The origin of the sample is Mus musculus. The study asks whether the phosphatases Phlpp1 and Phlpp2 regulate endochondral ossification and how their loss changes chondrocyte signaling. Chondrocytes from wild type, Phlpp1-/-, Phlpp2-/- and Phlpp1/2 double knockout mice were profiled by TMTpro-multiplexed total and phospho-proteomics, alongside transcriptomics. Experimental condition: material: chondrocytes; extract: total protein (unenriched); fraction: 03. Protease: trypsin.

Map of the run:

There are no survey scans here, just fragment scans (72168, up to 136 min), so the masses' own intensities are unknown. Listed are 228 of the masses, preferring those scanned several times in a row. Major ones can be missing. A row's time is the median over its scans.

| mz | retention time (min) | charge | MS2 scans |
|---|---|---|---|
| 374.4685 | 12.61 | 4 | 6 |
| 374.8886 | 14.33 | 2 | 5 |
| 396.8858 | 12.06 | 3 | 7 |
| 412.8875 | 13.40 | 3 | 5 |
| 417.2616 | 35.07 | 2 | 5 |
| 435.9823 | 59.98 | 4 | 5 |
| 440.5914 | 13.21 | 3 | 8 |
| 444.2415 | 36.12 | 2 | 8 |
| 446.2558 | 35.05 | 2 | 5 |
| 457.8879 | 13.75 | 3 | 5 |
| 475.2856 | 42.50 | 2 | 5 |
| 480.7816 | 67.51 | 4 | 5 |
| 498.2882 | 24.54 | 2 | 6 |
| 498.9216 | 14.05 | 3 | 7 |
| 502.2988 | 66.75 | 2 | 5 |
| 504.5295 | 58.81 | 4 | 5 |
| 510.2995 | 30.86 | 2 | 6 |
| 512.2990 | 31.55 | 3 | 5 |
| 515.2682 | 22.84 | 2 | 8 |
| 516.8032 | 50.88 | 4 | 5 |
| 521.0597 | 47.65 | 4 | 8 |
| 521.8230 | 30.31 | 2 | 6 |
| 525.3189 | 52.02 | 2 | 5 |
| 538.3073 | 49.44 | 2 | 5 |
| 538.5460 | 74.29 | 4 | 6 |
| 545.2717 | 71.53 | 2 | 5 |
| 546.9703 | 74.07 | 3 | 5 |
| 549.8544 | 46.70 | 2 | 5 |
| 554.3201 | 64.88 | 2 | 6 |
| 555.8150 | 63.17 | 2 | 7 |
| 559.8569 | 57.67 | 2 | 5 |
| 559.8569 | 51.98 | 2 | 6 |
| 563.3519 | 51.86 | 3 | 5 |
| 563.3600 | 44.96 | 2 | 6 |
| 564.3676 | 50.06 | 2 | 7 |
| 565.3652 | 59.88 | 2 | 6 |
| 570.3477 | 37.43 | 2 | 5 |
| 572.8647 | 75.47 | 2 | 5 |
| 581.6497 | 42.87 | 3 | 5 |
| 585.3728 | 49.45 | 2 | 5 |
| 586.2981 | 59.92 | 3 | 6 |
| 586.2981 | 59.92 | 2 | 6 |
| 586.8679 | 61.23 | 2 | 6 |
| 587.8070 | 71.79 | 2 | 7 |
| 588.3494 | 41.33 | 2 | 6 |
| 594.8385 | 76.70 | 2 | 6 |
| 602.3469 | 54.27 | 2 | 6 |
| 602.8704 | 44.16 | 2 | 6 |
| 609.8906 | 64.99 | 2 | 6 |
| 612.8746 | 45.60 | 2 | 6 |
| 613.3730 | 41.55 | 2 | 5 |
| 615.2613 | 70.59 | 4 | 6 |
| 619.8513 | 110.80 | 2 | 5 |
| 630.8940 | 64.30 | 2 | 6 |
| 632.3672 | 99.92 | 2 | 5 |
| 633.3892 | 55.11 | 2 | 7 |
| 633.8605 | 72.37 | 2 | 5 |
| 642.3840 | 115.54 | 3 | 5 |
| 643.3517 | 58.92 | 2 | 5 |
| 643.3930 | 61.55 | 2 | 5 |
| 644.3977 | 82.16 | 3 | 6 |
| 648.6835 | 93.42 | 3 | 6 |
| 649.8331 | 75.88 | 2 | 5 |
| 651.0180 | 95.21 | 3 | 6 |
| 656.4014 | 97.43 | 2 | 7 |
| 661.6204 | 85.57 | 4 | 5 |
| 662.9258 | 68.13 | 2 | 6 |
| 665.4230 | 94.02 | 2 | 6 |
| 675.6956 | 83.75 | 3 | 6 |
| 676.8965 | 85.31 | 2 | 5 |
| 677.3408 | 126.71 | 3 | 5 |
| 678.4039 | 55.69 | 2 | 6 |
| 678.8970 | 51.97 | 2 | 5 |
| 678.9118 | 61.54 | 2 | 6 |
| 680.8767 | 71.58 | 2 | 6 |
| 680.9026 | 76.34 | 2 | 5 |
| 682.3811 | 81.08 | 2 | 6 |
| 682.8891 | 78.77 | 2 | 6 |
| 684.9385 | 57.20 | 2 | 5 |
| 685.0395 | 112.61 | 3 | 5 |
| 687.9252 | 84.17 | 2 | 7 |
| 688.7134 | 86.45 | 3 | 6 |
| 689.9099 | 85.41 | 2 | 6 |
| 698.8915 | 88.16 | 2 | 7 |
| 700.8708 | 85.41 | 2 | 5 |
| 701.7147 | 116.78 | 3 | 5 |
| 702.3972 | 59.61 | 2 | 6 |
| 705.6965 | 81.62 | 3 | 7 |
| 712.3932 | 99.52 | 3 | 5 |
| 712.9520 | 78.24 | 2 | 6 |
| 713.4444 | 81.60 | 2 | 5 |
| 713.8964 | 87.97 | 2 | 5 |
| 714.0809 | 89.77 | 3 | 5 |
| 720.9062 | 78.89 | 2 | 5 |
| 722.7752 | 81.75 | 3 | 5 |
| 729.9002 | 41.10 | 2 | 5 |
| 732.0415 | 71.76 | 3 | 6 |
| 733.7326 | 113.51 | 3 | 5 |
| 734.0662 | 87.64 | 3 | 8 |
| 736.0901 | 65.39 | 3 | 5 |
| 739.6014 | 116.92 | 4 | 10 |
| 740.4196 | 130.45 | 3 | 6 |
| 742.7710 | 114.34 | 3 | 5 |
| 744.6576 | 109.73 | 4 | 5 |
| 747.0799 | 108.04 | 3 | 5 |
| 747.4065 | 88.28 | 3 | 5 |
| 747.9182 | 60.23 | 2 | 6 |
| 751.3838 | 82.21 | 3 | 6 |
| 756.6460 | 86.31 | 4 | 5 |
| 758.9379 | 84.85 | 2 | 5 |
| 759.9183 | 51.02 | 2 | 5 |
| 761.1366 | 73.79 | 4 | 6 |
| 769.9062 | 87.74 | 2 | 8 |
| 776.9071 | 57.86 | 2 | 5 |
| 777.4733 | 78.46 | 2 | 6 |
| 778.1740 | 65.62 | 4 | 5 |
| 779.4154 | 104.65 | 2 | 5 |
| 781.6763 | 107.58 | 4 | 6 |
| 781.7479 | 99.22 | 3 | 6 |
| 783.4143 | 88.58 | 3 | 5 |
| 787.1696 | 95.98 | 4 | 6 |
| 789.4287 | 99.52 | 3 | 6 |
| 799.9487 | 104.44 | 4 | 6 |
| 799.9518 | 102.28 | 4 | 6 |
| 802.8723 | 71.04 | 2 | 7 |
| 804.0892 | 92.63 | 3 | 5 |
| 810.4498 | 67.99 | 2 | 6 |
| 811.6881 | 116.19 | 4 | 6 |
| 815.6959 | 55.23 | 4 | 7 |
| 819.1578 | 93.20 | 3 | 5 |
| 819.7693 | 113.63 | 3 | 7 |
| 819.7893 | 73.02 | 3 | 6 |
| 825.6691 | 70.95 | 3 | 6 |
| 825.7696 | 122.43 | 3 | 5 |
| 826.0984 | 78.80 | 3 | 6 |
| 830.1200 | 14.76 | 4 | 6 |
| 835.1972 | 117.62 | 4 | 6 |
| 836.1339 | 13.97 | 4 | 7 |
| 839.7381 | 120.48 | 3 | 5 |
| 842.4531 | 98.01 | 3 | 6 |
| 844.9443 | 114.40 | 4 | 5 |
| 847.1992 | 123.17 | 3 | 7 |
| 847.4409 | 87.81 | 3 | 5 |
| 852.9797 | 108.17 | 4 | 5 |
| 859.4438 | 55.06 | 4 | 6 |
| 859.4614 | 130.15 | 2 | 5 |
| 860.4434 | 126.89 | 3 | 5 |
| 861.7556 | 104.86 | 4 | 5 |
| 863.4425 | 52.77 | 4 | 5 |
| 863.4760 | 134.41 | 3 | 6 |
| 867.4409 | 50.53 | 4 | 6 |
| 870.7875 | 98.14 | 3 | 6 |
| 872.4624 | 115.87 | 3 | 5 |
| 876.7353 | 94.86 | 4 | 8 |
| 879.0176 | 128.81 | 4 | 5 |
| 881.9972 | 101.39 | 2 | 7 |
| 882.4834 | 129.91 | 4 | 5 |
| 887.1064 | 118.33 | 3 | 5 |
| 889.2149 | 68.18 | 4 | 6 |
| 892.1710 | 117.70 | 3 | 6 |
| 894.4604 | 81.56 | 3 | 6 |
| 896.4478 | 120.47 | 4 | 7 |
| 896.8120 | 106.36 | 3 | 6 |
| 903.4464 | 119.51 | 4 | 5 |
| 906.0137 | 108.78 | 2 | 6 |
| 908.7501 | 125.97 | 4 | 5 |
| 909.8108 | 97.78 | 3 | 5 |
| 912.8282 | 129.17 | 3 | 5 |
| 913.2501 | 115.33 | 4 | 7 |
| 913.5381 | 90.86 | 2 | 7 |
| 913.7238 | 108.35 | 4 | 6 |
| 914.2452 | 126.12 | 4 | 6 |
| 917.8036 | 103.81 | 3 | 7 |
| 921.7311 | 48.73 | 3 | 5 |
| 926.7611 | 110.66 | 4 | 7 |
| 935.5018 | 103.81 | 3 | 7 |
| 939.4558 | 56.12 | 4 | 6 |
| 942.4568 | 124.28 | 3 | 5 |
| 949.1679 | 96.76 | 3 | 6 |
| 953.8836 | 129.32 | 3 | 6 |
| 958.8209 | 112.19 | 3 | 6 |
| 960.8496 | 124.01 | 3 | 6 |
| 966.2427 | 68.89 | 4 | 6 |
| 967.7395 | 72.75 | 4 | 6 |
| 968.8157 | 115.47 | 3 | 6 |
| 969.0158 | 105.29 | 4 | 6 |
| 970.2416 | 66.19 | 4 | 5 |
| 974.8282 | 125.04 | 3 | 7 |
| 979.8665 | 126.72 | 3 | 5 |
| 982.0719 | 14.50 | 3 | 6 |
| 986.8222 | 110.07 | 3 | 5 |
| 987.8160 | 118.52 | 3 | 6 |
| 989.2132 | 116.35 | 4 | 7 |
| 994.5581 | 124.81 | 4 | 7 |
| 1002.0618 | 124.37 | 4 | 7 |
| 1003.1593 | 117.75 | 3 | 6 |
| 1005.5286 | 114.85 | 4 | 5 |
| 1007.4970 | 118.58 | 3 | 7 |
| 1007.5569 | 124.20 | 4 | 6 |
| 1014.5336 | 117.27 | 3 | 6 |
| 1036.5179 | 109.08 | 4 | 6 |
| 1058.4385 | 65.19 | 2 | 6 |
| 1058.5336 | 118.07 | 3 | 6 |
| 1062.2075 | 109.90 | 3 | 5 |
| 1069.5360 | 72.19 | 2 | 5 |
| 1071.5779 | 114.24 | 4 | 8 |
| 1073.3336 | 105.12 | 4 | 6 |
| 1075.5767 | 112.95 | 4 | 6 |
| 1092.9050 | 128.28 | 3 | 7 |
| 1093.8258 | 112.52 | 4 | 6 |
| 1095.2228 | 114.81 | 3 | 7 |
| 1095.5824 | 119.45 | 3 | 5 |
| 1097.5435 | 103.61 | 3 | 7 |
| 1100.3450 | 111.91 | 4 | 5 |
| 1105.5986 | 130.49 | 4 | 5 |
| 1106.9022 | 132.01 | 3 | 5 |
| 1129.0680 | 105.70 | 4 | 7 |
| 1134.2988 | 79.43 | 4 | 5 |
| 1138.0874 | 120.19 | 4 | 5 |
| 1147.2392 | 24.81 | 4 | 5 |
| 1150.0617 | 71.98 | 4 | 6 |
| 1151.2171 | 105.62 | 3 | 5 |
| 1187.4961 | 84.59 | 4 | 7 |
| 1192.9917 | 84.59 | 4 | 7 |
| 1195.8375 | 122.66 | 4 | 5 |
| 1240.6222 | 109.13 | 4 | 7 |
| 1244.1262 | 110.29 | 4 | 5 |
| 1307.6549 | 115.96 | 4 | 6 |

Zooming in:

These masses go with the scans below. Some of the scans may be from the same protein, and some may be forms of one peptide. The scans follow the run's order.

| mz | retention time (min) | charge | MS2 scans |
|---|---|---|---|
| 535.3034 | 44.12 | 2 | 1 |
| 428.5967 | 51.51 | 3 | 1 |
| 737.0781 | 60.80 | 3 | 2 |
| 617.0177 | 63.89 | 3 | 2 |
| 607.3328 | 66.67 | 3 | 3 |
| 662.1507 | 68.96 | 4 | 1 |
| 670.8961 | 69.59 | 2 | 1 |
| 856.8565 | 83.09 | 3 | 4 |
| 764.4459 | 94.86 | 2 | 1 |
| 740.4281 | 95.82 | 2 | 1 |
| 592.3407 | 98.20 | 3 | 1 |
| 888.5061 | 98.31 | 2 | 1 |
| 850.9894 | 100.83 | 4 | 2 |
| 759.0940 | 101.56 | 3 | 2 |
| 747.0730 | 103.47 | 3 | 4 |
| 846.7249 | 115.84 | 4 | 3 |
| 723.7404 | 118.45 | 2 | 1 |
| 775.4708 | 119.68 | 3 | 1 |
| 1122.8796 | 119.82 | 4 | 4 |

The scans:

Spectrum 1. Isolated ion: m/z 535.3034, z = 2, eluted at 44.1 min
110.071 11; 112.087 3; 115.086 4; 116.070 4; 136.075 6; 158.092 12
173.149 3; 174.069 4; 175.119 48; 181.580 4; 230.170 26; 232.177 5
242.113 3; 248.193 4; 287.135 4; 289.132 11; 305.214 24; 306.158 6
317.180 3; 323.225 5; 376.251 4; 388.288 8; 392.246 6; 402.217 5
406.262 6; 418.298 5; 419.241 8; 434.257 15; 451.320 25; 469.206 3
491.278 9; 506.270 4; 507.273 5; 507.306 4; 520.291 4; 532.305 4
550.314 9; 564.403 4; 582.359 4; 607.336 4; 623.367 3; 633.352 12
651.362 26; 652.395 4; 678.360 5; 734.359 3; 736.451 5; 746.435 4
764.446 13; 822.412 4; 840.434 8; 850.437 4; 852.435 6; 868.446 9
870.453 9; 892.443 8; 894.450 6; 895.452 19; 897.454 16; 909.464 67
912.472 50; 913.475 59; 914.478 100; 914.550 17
Ions assigned:
- y1, 175.12
- y2, 306.16
- y3, 419.24
- y4, 520.29
- y6, 678.36
- b1, 392.25
- b3, 550.31
- b4, 651.36
- b5, 764.45
- y1-NH3, 158.09
- y2-NH3, 289.13
- y3-NH3, 402.22
- b3-H2O, 532.31
- b4-H2O, 633.35
- b5-H2O, 746.44
- a4, 623.37
- a5, 736.45
- immonium R-NH3, 112.09
- cleaved tag, 305.21
Putative IDs:
  [TMTpro]-SGTTLMR (0.99)
Source protein: Protein-tyrosine sulfotransferase 1 (Tpst1, O70281) (or a close relative)

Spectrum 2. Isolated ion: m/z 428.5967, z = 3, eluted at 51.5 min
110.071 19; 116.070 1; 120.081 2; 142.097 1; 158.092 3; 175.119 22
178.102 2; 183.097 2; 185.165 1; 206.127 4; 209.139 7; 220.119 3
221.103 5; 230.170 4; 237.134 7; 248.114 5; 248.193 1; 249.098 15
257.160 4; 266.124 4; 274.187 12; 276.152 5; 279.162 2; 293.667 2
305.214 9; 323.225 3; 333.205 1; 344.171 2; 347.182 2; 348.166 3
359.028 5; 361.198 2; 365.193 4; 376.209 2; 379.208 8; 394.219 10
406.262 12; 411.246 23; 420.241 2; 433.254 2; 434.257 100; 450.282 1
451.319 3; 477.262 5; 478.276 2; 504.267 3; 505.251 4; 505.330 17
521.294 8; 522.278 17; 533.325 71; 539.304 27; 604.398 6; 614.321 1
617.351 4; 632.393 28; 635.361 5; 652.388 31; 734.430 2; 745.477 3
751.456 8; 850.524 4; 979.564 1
Ions assigned:
- y1, 175.12
- y2, 274.19
- y3, 411.25
- y3++, 206.13
- y4, 539.30
- y5, 652.39
- y6, 751.46
- y7, 850.52
- b1, 434.26
- b2, 533.33
- b3, 632.39
- b4, 745.48
- y1-NH3, 158.09
- y2-NH3, 257.16
- y3-NH3, 394.22
- y4-H2O, 521.29
- y4-NH3, 522.28
- y5-NH3, 635.36
- y6-NH3, 734.43
- a1, 406.26
- a2, 505.33
- a3, 604.40
- internal HV-CO, 209.14
- internal HV, 237.13
- internal QH, 266.12
- internal QHV, 365.19
- internal LQH, 379.21
- internal VLQH, 478.28
- immonium H, 110.07
- cleaved tag, 305.21
Putative IDs:
  [TMTpro]-EVVLQHVR (0.99)
Source protein: Thrombomodulin (Thbd, P15306)

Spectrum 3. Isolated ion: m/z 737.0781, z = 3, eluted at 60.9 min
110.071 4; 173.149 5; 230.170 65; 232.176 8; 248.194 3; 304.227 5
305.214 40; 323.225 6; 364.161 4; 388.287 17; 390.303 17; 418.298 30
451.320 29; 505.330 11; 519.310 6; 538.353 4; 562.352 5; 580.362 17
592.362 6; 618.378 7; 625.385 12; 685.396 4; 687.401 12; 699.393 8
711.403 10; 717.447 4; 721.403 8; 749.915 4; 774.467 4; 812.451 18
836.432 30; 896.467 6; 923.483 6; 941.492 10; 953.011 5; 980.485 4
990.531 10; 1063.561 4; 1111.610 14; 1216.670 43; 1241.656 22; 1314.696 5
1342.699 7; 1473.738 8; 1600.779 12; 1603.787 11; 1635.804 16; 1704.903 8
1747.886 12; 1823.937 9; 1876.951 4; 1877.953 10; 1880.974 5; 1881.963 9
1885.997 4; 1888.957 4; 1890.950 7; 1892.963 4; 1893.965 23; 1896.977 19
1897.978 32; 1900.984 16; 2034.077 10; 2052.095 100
Ions assigned:
- y1, 451.32
- y2, 580.36
- y3, 711.40
- y4, 812.45
- y5, 941.49
- y6++, 687.40
- y9, 1704.90
- y10++, 896.47
- b1, 418.30
- b2, 505.33
- b3, 592.36
- b4, 721.40
- b5, 836.43
- b7++, 699.39
- b8++, 749.92
- y2-H2O, 562.35
- y5-H2O, 923.48
- a1, 390.30
- cleaved tag, 305.21
Putative IDs:
  [TMTpro]-LSSEDK[TMTpro]ETMEK[TMTpro] (0.99)
Source protein: Endoplasmic reticulum chaperone BiP (Hspa5, P20029)

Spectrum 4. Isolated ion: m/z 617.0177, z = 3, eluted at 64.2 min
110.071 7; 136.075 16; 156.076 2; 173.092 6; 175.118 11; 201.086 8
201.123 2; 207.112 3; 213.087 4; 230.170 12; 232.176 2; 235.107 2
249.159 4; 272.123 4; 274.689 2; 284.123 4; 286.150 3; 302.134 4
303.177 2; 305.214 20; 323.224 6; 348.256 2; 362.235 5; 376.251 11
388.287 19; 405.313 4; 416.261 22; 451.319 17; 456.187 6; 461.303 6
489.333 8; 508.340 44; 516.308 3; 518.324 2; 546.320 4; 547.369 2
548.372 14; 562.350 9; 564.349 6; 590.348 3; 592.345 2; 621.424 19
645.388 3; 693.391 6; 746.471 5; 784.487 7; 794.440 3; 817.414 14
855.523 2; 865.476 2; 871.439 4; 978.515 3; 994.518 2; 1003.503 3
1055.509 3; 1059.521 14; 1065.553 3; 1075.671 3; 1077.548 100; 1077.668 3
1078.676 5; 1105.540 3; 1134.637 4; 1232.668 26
Ions assigned:
- y1, 451.32
- y2, 508.34
- y3, 621.42
- y4, 784.49
- y5, 855.52
- b2, 564.35
- b3, 693.39
- b4, 794.44
- b5, 865.48
- b6, 994.52
- b7, 1065.55
- internal AEA, 272.12
- internal ETA-H2O, 284.12
- internal ETA, 302.13
- immonium Y, 136.08
- cleaved tag, 305.21
Putative IDs:
  MK[TMTpro]ETAEAYLGK[TMTpro] (0.99)
Source protein: Endoplasmic reticulum chaperone BiP (Hspa5, P20029)

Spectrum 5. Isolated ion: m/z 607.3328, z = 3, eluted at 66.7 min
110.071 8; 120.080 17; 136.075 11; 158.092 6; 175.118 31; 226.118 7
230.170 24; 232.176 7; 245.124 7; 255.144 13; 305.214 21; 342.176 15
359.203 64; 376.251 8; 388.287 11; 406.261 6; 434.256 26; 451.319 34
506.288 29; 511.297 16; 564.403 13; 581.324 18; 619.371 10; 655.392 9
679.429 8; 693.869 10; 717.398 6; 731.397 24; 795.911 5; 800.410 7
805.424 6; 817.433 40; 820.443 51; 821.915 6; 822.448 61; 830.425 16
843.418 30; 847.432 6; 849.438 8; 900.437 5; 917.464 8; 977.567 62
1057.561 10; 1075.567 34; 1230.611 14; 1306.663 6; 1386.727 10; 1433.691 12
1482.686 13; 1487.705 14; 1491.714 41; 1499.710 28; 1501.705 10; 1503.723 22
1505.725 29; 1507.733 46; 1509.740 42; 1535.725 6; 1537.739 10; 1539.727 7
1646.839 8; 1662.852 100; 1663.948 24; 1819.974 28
Ions assigned:
- y1, 175.12
- y3, 359.20
- y6, 977.57
- y9, 1386.73
- y9++, 693.87
- b1, 434.26
- b2, 581.32
- b4, 843.42
- b5, 900.44
- b7++, 731.40
- y1-NH3, 158.09
- y2-NH3, 245.12
- y3-NH3, 342.18
- y7-NH3, 1075.57
- a1, 406.26
- precursor, 1819.97
- internal GK[TMTpro]E, 619.37
- immonium F, 120.08
- cleaved tag, 305.21
Putative IDs:
  [TMTpro]-EFFN[Deamidated]GK[TMTpro]EPSR (0.99)
Source protein: Endoplasmic reticulum chaperone BiP (Hspa5, P20029)

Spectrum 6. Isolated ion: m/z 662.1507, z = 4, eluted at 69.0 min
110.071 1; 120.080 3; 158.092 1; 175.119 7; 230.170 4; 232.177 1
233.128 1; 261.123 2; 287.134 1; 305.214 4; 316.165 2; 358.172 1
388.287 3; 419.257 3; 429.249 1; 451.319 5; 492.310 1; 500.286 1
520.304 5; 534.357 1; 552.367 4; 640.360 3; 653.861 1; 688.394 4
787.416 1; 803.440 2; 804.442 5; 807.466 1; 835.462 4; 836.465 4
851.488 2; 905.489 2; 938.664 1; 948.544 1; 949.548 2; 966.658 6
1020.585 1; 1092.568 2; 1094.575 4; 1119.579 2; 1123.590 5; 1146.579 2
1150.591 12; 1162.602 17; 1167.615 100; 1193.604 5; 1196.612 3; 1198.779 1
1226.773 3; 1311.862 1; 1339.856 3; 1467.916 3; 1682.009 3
Ions assigned:
- y1, 451.32
- y2, 552.37
- y6, 851.49
- y10++, 653.86
- b2, 534.36
- b3, 966.66
- b5, 1226.77
- b6, 1339.86
- b7, 1467.92
- b9, 1682.01
- a3, 938.66
- a5, 1198.78
- a6, 1311.86
- cleaved tag, 305.21
Putative IDs:
  K[TMTpro]TK[TMTpro]PYIQVDIGGGQTK[TMTpro] (0.80)
  [TMTpro]-KTK[TMTpro]PYIQVDIGGGQTK[TMTpro] (0.10)
Source protein: Endoplasmic reticulum chaperone BiP (Hspa5, P20029)

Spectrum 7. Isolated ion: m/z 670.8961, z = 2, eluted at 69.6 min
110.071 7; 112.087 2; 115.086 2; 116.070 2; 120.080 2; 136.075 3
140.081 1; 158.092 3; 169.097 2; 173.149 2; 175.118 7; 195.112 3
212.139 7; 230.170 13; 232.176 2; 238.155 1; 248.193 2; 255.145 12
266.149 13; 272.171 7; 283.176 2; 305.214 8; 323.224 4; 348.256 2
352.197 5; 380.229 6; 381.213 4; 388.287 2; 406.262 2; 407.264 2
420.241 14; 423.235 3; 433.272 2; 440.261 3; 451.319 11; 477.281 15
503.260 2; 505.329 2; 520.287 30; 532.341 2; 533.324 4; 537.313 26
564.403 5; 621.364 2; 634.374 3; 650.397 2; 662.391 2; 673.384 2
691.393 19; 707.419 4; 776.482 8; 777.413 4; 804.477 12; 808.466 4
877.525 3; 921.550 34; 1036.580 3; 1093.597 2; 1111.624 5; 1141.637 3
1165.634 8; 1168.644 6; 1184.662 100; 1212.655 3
Ions assigned:
- y1, 175.12
- y2, 272.17
- y4, 440.26
- y5, 537.31
- y6, 650.40
- y7, 707.42
- y8, 808.47
- y9, 921.55
- b1, 420.24
- b2, 533.32
- b3, 634.37
- b4, 691.39
- b5, 804.48
- y1-NH3, 158.09
- y2-NH3, 255.15
- y4-NH3, 423.24
- y5-NH3, 520.29
- b4-H2O, 673.38
- a2, 505.33
- a5, 776.48
- internal PA, 169.10
- internal PP, 195.11
- internal PPA, 266.15
- immonium R-NH3, 112.09
- cleaved tag, 305.21
Putative IDs:
  [TMTpro]-DLTGIPPAPR (0.99)
Source protein: Endoplasmic reticulum chaperone BiP (Hspa5, P20029) (or a close relative)

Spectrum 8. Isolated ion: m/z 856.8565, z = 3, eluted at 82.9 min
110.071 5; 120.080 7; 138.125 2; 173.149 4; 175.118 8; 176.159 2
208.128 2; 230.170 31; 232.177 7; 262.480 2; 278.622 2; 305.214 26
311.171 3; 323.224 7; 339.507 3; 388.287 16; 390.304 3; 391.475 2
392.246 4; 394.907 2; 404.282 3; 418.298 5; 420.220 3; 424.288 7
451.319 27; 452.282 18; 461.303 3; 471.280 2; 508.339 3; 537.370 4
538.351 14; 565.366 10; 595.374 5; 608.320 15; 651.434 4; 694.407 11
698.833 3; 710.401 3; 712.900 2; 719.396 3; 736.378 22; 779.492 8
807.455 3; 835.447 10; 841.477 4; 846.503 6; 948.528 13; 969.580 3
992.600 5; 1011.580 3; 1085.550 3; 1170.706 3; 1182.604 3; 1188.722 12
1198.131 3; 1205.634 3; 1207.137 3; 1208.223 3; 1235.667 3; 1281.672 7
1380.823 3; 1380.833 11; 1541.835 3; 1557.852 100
Ions assigned:
- y1, 451.32
- y2, 538.35
- y3, 651.43
- y5, 779.49
- y7, 992.60
- y9, 1188.72
- b1, 392.25
- b3, 608.32
- b4, 736.38
- b5, 835.45
- b6, 948.53
- b7, 1380.83
- y9-H2O, 1170.71
- a5, 807.46
- internal PVN, 311.17
- cleaved tag, 305.21
Putative IDs:
  [TMTpro]-STDQVIK[TMTpro]PVNVGALSK[TMTpro] (0.99)
Source protein: Protein-tyrosine sulfotransferase 1 (Tpst1, O70281)

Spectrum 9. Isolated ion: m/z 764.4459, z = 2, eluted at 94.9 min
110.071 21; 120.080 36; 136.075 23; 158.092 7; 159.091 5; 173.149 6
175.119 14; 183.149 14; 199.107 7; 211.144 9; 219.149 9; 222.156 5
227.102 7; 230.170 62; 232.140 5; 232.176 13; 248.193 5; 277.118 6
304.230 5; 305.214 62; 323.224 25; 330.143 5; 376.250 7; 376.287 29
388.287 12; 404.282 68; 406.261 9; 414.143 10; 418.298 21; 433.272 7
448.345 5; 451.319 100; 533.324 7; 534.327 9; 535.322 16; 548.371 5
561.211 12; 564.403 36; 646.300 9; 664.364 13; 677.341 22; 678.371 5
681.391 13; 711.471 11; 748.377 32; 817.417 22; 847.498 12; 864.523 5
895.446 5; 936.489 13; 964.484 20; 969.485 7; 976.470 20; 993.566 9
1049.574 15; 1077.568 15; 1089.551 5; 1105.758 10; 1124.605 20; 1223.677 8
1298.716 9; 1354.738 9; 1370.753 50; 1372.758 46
Ions assigned:
- y1, 451.32
- y2, 564.40
- y3, 711.47
- y4, 864.52
- y5, 993.57
- y6, 1124.61
- b1, 404.28
- b2, 535.32
- b3, 664.36
- b4, 817.42
- b5, 964.48
- b6, 1077.57
- y4-NH3, 847.50
- a1, 376.29
- a5, 936.49
- a6, 1049.57
- internal MEH[Oxidation], 414.14
- internal MEH[Oxidation]F, 561.21
- immonium H, 110.07
- immonium F, 120.08
- cleaved tag, 305.21
Putative IDs:
  [TMTpro]-VMEH[Oxidation]FIK[TMTpro] (0.90)
Source protein: Endoplasmic reticulum chaperone BiP (Hspa5, P20029)

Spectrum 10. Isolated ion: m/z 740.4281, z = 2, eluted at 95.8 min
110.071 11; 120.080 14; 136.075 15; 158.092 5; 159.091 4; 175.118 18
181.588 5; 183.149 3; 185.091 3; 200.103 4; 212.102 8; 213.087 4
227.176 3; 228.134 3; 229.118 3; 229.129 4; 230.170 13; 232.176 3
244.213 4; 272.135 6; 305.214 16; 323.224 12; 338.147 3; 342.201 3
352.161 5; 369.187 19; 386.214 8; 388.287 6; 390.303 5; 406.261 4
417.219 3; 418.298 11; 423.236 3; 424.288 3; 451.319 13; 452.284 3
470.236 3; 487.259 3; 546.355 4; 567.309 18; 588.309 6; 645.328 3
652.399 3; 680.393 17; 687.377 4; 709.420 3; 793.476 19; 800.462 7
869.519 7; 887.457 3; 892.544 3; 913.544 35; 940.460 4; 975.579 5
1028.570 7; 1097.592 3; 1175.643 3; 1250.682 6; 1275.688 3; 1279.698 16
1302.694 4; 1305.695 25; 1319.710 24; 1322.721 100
Ions assigned:
- y1, 175.12
- y3, 386.21
- y4, 487.26
- y5, 588.31
- y6, 687.38
- y7, 800.46
- y8, 913.54
- y9, 1028.57
- b1, 452.28
- b2, 567.31
- b3, 680.39
- b4, 793.48
- b5, 892.54
- y1-NH3, 158.09
- y2-NH3, 272.14
- y3-NH3, 369.19
- y4-NH3, 470.24
- b6-H2O, 975.58
- a1, 424.29
- a3, 652.40
- internal DIL, 342.20
- immonium F, 120.08
- cleaved tag, 305.21
Putative IDs:
  [TMTpro]-FDILVTTPNR (0.99)
Source protein: Probable ATP-dependent RNA helicase DDX52 (Ddx52, Q8K301)

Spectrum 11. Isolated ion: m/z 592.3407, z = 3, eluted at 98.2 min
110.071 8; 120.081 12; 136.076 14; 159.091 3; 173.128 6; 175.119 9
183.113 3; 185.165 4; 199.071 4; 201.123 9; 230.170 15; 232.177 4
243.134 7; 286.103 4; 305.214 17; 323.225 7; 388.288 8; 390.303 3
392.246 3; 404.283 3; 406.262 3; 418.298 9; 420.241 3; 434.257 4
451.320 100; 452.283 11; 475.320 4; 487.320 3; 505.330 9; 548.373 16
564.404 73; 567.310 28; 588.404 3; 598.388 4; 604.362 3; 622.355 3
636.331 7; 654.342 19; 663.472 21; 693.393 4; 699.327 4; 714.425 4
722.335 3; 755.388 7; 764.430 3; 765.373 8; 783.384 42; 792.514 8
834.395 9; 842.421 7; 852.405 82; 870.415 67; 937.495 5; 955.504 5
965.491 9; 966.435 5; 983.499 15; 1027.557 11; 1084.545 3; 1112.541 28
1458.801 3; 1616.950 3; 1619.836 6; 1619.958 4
Ions assigned:
- y1, 451.32
- y2, 564.40
- y3, 663.47
- y4, 792.51
- b1, 452.28
- b2, 567.31
- b3, 654.34
- b4, 783.38
- b5, 870.42
- b6, 983.50
- b7, 1112.54
- b3-H2O, 636.33
- b4-H2O, 765.37
- b5-H2O, 852.41
- b6-H2O, 965.49
- a4, 755.39
- a5, 842.42
- a6, 955.50
- a7, 1084.55
- internal SL-CO, 173.13
- internal SL-H2O, 183.11
- internal SL, 201.12
- internal LE, 243.13
- immonium F, 120.08
- cleaved tag, 305.21
Putative IDs:
  [TMTpro]-FDSESLEVLK[TMTpro] (0.99)
Source protein: Probable ATP-dependent RNA helicase DDX52 (Ddx52, Q8K301)

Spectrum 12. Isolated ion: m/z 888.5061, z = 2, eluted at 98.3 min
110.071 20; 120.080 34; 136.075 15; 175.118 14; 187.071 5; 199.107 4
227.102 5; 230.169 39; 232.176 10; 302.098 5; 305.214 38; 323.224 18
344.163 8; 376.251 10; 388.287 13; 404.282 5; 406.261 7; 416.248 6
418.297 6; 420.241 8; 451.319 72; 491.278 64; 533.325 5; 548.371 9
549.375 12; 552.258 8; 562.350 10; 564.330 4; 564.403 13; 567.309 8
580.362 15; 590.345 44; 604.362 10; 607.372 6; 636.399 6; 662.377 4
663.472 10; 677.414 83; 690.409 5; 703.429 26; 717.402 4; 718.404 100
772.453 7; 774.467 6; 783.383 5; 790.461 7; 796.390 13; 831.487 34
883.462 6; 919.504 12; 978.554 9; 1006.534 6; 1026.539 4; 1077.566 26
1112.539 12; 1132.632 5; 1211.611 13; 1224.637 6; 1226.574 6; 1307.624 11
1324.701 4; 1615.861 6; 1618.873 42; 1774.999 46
Ions assigned:
- y1, 451.32
- y2, 564.40
- y3, 663.47
- b2, 567.31
- b4, 783.38
- b7, 1112.54
- b8, 1211.61
- b9, 1324.70
- precursor, 1775.00
- immonium F, 120.08
- cleaved tag, 305.21
Putative IDs:
  [TMTpro]-FDSESLEVLK[TMTpro] picked at isotope +1 (0.99)
Source protein: Probable ATP-dependent RNA helicase DDX52 (Ddx52, Q8K301)

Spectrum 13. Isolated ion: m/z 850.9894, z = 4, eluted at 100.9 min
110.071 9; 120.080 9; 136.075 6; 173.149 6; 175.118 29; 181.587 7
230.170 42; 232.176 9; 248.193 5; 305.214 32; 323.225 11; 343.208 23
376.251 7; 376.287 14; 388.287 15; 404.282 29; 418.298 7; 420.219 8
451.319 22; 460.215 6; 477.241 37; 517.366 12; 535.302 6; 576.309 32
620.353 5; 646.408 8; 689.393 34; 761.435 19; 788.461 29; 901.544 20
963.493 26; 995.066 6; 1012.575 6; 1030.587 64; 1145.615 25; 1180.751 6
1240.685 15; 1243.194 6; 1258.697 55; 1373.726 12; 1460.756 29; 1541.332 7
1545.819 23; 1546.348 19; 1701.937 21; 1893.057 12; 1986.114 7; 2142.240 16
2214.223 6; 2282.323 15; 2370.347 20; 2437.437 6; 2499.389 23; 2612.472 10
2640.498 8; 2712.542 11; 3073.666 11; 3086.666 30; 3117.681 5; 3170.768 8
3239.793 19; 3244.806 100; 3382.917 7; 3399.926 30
Ions assigned:
- y1, 175.12
- y4, 420.22
- y5, 477.24
- y6, 576.31
- y7, 689.39
- y8, 788.46
- y9, 901.54
- y10, 1030.59
- y11, 1145.62
- y12, 1258.70
- y13, 1373.73
- y14, 1460.76
- y15, 1893.06
- y19, 2640.50
- b1, 404.28
- b2, 517.37
- b3, 646.41
- b4, 761.44
- b6, 963.49
- b16, 2712.54
- y5-NH3, 460.22
- y10-H2O, 1012.58
- y12-H2O, 1240.69
- a1, 376.29
- cleaved tag, 305.21
Putative IDs:
  [TMTpro]-VLEDSDLK[TMTpro]K[TMTpro]SDIDEIVLVGGSTR (0.99)
Source protein: Endoplasmic reticulum chaperone BiP (Hspa5, P20029)

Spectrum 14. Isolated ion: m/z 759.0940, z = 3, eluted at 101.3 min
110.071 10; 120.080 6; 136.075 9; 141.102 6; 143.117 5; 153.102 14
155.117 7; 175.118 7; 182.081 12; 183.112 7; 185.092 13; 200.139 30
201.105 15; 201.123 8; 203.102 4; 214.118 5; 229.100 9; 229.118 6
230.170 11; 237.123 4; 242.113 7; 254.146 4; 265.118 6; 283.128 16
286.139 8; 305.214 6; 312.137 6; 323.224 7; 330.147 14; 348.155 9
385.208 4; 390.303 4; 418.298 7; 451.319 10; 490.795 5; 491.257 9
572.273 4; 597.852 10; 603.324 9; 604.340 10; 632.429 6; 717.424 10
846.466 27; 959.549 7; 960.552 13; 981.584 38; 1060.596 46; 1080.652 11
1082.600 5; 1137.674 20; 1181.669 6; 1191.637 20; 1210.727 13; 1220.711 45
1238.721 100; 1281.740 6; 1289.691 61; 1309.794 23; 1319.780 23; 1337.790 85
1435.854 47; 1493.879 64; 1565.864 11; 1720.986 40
Ions assigned:
- y1, 182.08
- y2, 283.13
- b3, 981.58
- b4, 1080.65
- b5, 1137.67
- b6, 1238.72
- b7, 1337.79
- b9, 1493.88
- y2-H2O, 265.12
- b6-H2O, 1220.71
- b7-H2O, 1319.78
- a6, 1210.73
- a7, 1309.79
- internal GID, 286.14
- internal VGID, 385.21
- immonium Y, 136.08
- cleaved tag, 305.21
Putative IDs:
  [TMTpro]-K[TMTpro]EDVGTVVGIDLGTTY (0.98)
Source protein: Endoplasmic reticulum chaperone BiP (Hspa5, P20029)

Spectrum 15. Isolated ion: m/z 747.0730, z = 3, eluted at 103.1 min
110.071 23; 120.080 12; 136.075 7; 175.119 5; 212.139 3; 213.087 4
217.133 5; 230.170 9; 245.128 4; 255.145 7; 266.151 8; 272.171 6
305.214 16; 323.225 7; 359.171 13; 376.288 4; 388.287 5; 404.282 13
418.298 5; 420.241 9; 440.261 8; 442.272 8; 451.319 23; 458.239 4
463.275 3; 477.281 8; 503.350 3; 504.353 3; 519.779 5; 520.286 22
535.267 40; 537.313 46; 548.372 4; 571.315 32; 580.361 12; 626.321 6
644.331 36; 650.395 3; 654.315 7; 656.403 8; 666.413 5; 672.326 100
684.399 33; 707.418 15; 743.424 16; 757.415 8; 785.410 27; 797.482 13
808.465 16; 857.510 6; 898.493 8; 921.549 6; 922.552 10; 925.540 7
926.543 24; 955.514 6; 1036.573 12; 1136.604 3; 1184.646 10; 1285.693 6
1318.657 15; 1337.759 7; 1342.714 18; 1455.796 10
Compared with scan 7, the neutral mass is about 898.42 Da heavier. The peaks in common include that scan's y1, y2, y4, y5, y6, y7, y8 and y9.
Ions assigned:
- y1, 175.12
- y2, 272.17
- y4, 440.26
- y5, 537.31
- y6, 650.40
- y7, 707.42
- y8, 808.47
- y9, 921.55
- y10, 1036.57
- b1, 420.24
- b2, 535.27
- b3, 672.33
- b4, 785.41
- b5, 898.49
- b6, 955.51
- b9, 1318.66
- y2-NH3, 255.15
- y5-NH3, 520.29
- b3-H2O, 654.32
- b7-H2O++, 519.78
- a3, 644.33
- a4, 757.42
- internal PPA, 266.15
- immonium H, 110.07
- immonium F, 120.08
- cleaved tag, 305.21
Putative IDs:
  [TMTpro]-DN[Deamidated]HLLGTFDLTGIPPAPR (0.99)
Source protein: Endoplasmic reticulum chaperone BiP (Hspa5, P20029)

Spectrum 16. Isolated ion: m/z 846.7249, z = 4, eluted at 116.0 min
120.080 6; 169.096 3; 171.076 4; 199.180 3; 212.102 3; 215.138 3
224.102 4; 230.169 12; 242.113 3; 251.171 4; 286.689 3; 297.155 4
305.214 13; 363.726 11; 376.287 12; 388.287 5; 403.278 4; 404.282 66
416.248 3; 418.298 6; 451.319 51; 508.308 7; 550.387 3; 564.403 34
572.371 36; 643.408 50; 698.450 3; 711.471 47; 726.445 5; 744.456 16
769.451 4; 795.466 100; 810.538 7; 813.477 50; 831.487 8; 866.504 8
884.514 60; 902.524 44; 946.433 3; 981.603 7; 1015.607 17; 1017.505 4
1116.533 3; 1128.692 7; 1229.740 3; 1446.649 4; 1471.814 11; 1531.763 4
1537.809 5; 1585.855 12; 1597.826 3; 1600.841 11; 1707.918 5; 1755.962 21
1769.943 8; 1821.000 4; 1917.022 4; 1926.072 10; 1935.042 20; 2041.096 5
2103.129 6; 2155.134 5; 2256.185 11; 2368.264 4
Ions assigned:
- y1, 451.32
- y2, 564.40
- y3, 711.47
- y4, 810.54
- y6, 981.60
- y17, 2041.10
- y18, 2155.13
- y19, 2256.19
- b1, 404.28
- b3, 572.37
- b4, 643.41
- b5, 744.46
- b6, 831.49
- b7, 902.52
- b8, 1015.61
- b9, 1128.69
- b10, 1229.74
- b13, 1537.81
- b15, 1707.92
- b16, 1821.00
- b17, 1935.04
- b19, 2103.13
- b5-H2O, 726.45
- b6-H2O, 813.48
- b7-H2O, 884.51
- b17-H2O, 1917.02
- a1, 376.29
- internal PA, 169.10
- internal NP, 212.10
- internal IT, 215.14
- internal PAQ, 297.16
- immonium F, 120.08
- cleaved tag, 305.21
Putative IDs:
  [TMTpro]-VPAATSAIITNDGIGINPAQTAGNVFLK[TMTpro], carrying a sodium ion in place of a proton (+21.982 Da) at an undetermined site (0.90)
Source protein: Ubiquitin-fold modifier 1 (Ufm1, P61961)

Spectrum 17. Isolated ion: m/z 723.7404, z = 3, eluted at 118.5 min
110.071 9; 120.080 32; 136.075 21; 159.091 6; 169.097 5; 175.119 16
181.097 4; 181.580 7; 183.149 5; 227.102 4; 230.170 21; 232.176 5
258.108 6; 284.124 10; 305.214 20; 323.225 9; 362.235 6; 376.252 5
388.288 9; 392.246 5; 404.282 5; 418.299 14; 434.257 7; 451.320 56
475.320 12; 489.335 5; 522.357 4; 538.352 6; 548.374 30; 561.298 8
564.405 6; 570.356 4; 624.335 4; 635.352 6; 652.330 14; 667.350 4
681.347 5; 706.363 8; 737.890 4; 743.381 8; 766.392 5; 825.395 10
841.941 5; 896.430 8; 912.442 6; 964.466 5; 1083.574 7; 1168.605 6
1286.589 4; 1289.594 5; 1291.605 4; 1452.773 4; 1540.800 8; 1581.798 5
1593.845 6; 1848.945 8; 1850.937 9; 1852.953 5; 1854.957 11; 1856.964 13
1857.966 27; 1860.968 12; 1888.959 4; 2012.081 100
Ions assigned:
- y1, 451.32
- y2, 548.37
- y10, 1452.77
- y11, 1581.80
- b1, 362.24
- b2, 475.32
- immonium F, 120.08
- cleaved tag, 305.21
Putative IDs:
  [TMTpro]-GLLEESSFATLFPK[TMTpro] plus a sodium ion in place of a proton (+21.982 Da), site not determined (0.35)
Source protein: KRR1 small subunit processome component homolog (Krr1, Q8BGA5), if the peptide is right

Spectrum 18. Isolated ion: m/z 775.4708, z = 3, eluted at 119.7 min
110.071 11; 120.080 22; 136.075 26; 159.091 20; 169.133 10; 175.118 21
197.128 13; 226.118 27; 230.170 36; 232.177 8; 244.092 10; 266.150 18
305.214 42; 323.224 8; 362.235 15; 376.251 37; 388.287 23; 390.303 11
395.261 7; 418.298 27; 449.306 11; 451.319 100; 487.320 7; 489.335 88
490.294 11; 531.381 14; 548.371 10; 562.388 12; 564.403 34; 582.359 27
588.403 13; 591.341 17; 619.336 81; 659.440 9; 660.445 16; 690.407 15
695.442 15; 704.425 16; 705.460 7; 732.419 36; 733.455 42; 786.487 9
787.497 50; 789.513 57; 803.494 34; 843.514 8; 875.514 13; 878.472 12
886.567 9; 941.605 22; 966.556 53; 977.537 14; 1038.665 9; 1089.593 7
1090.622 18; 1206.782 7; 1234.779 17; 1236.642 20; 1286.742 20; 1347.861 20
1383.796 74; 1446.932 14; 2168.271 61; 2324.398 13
Ions assigned:
- y1, 175.12
- y7, 878.47
- y8, 977.54
- y9, 1090.62
- y11, 1286.74
- y12, 1383.80
- b1, 362.24
- b3, 941.61
- b4, 1038.67
- b6, 1234.78
- b7, 1347.86
- b8, 1446.93
- a6, 1206.78
- precursor, 2324.40
- immonium F, 120.08
- cleaved tag, 305.21
Putative IDs:
  [TMTpro]-GFK[TMTpro]PPVLVFVQSIER (0.99)
Source protein: Probable ATP-dependent RNA helicase DDX52 (Ddx52, Q8K301)

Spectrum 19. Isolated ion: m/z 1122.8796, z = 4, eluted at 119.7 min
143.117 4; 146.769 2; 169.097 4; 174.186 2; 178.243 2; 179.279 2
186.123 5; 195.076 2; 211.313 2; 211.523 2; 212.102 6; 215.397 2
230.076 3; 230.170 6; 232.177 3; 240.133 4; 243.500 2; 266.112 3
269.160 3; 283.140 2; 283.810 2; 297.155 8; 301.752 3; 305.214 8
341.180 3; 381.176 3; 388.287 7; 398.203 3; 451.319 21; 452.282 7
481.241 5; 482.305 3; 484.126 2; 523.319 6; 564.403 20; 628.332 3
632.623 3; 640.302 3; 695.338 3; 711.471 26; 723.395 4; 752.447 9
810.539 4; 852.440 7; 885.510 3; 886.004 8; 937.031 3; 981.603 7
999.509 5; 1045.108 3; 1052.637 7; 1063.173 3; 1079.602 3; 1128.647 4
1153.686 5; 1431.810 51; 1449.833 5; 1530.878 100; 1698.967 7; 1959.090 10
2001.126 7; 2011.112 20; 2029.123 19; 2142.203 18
Relative to scan 16, the neutral mass is about 1104.62 Da heavier. The peaks in common include scan 16's y1, y2, y3, y4 and y6.
Ions assigned:
- y1, 451.32
- y2, 564.40
- y3, 711.47
- y4, 810.54
- y6, 981.60
- y7, 1052.64
- y8, 1153.69
- y11, 1449.83
- b1, 452.28
- b2, 523.32
- b4, 723.40
- b5, 852.44
- b6, 999.51
- b7, 1431.81
- b8, 1530.88
- b10, 1698.97
- b11++, 885.51
- b14, 2029.12
- b15, 2142.20
- b14-H2O, 2011.11
- a14, 2001.13
- internal PA, 169.10
- internal NP, 212.10
- internal ND, 230.08
- internal PAA, 240.13
- internal NPA, 283.14
- internal PAQ, 297.16
- internal PAAT, 341.18
- internal PAQT, 398.20
- cleaved tag, 305.21
Putative IDs:
  [TMTpro]-FAAEEFK[TMTpro]VPAATSAIITNDGIGINPAQTAGNVFLK[TMTpro] (0.99)
Source protein: Ubiquitin-fold modifier 1 (Ufm1, P61961)

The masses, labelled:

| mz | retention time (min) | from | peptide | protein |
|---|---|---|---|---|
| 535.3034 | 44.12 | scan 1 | [TMTpro]-SGTTLMR | Tpst1 (or a close relative) |
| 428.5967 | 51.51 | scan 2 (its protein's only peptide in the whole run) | [TMTpro]-EVVLQHVR | Thbd (rests on one peptide) |
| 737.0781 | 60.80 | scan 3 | [TMTpro]-LSSEDK[TMTpro]ETMEK[TMTpro] | Hspa5 |
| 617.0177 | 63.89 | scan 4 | MK[TMTpro]ETAEAYLGK[TMTpro] | Hspa5 |
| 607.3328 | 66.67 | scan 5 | [TMTpro]-EFFN[Deamidated]GK[TMTpro]EPSR | Hspa5 |
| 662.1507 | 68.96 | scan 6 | K[TMTpro]TK[TMTpro]PYIQVDIGGGQTK[TMTpro] (site uncertain) | Hspa5 |
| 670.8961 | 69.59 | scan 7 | [TMTpro]-DLTGIPPAPR | Hspa5 (or a close relative) |
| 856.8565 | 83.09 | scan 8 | [TMTpro]-STDQVIK[TMTpro]PVNVGALSK[TMTpro] | Tpst1 |
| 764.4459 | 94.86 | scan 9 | [TMTpro]-VMEH[Oxidation]FIK[TMTpro] | Hspa5 |
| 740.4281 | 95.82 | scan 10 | [TMTpro]-FDILVTTPNR | Ddx52 |
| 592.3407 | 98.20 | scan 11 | [TMTpro]-FDSESLEVLK[TMTpro] | Ddx52 |
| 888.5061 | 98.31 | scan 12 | [TMTpro]-FDSESLEVLK[TMTpro] picked at isotope +1 | Ddx52 |
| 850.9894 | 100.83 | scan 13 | [TMTpro]-VLEDSDLK[TMTpro]K[TMTpro]SDIDEIVLVGGSTR | Hspa5 |
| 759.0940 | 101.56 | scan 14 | [TMTpro]-K[TMTpro]EDVGTVVGIDLGTTY | Hspa5 |
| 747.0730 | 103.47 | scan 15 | [TMTpro]-DN[Deamidated]HLLGTFDLTGIPPAPR | Hspa5 |
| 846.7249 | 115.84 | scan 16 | [TMTpro]-VPAATSAIITNDGIGINPAQTAGNVFLK[TMTpro] with a sodium ion in place of a proton (+21.982 Da) (unlocalised) | Ufm1 |
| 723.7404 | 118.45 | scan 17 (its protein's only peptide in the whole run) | [TMTpro]-GLLEESSFATLFPK[TMTpro], carrying a sodium ion in place of a proton (+21.982 Da) at an undetermined site (only a guess) | Krr1, if the peptide is right (rests on one peptide) |
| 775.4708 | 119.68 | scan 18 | [TMTpro]-GFK[TMTpro]PPVLVFVQSIER | Ddx52 |
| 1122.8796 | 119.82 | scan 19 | [TMTpro]-FAAEEFK[TMTpro]VPAATSAIITNDGIGINPAQTAGNVFLK[TMTpro] | Ufm1 |

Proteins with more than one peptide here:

- Scans 1 and 8: 2 peptides of Protein-tyrosine sulfotransferase 1 (Tpst1, O70281). These scans cover residues 80-86 and 286-301 of its 370 residues. 1 of the peptides could also come from a close relative.
- Scans 3, 4, 5, 6, 7, 9, 13, 14 and 15: 9 peptides of Endoplasmic reticulum chaperone BiP (Hspa5, P20029). These scans cover residues 25-40, 124-139, 154-164, 263-269, 346-368, 378-387, 476-493 and 587-597 of its 655 residues. 1 of the peptides could also come from a close relative.
- Scans 10, 11, 12 and 18: 3 peptides of Probable ATP-dependent RNA helicase DDX52 (Ddx52, Q8K301). These scans cover residues 35-44, 287-296 and 411-425 of its 598 residues.
- Scans 16 and 19: 2 peptides of Ubiquitin-fold modifier 1 (Ufm1, P61961). These scans cover residues 35-69 of its 85 residues.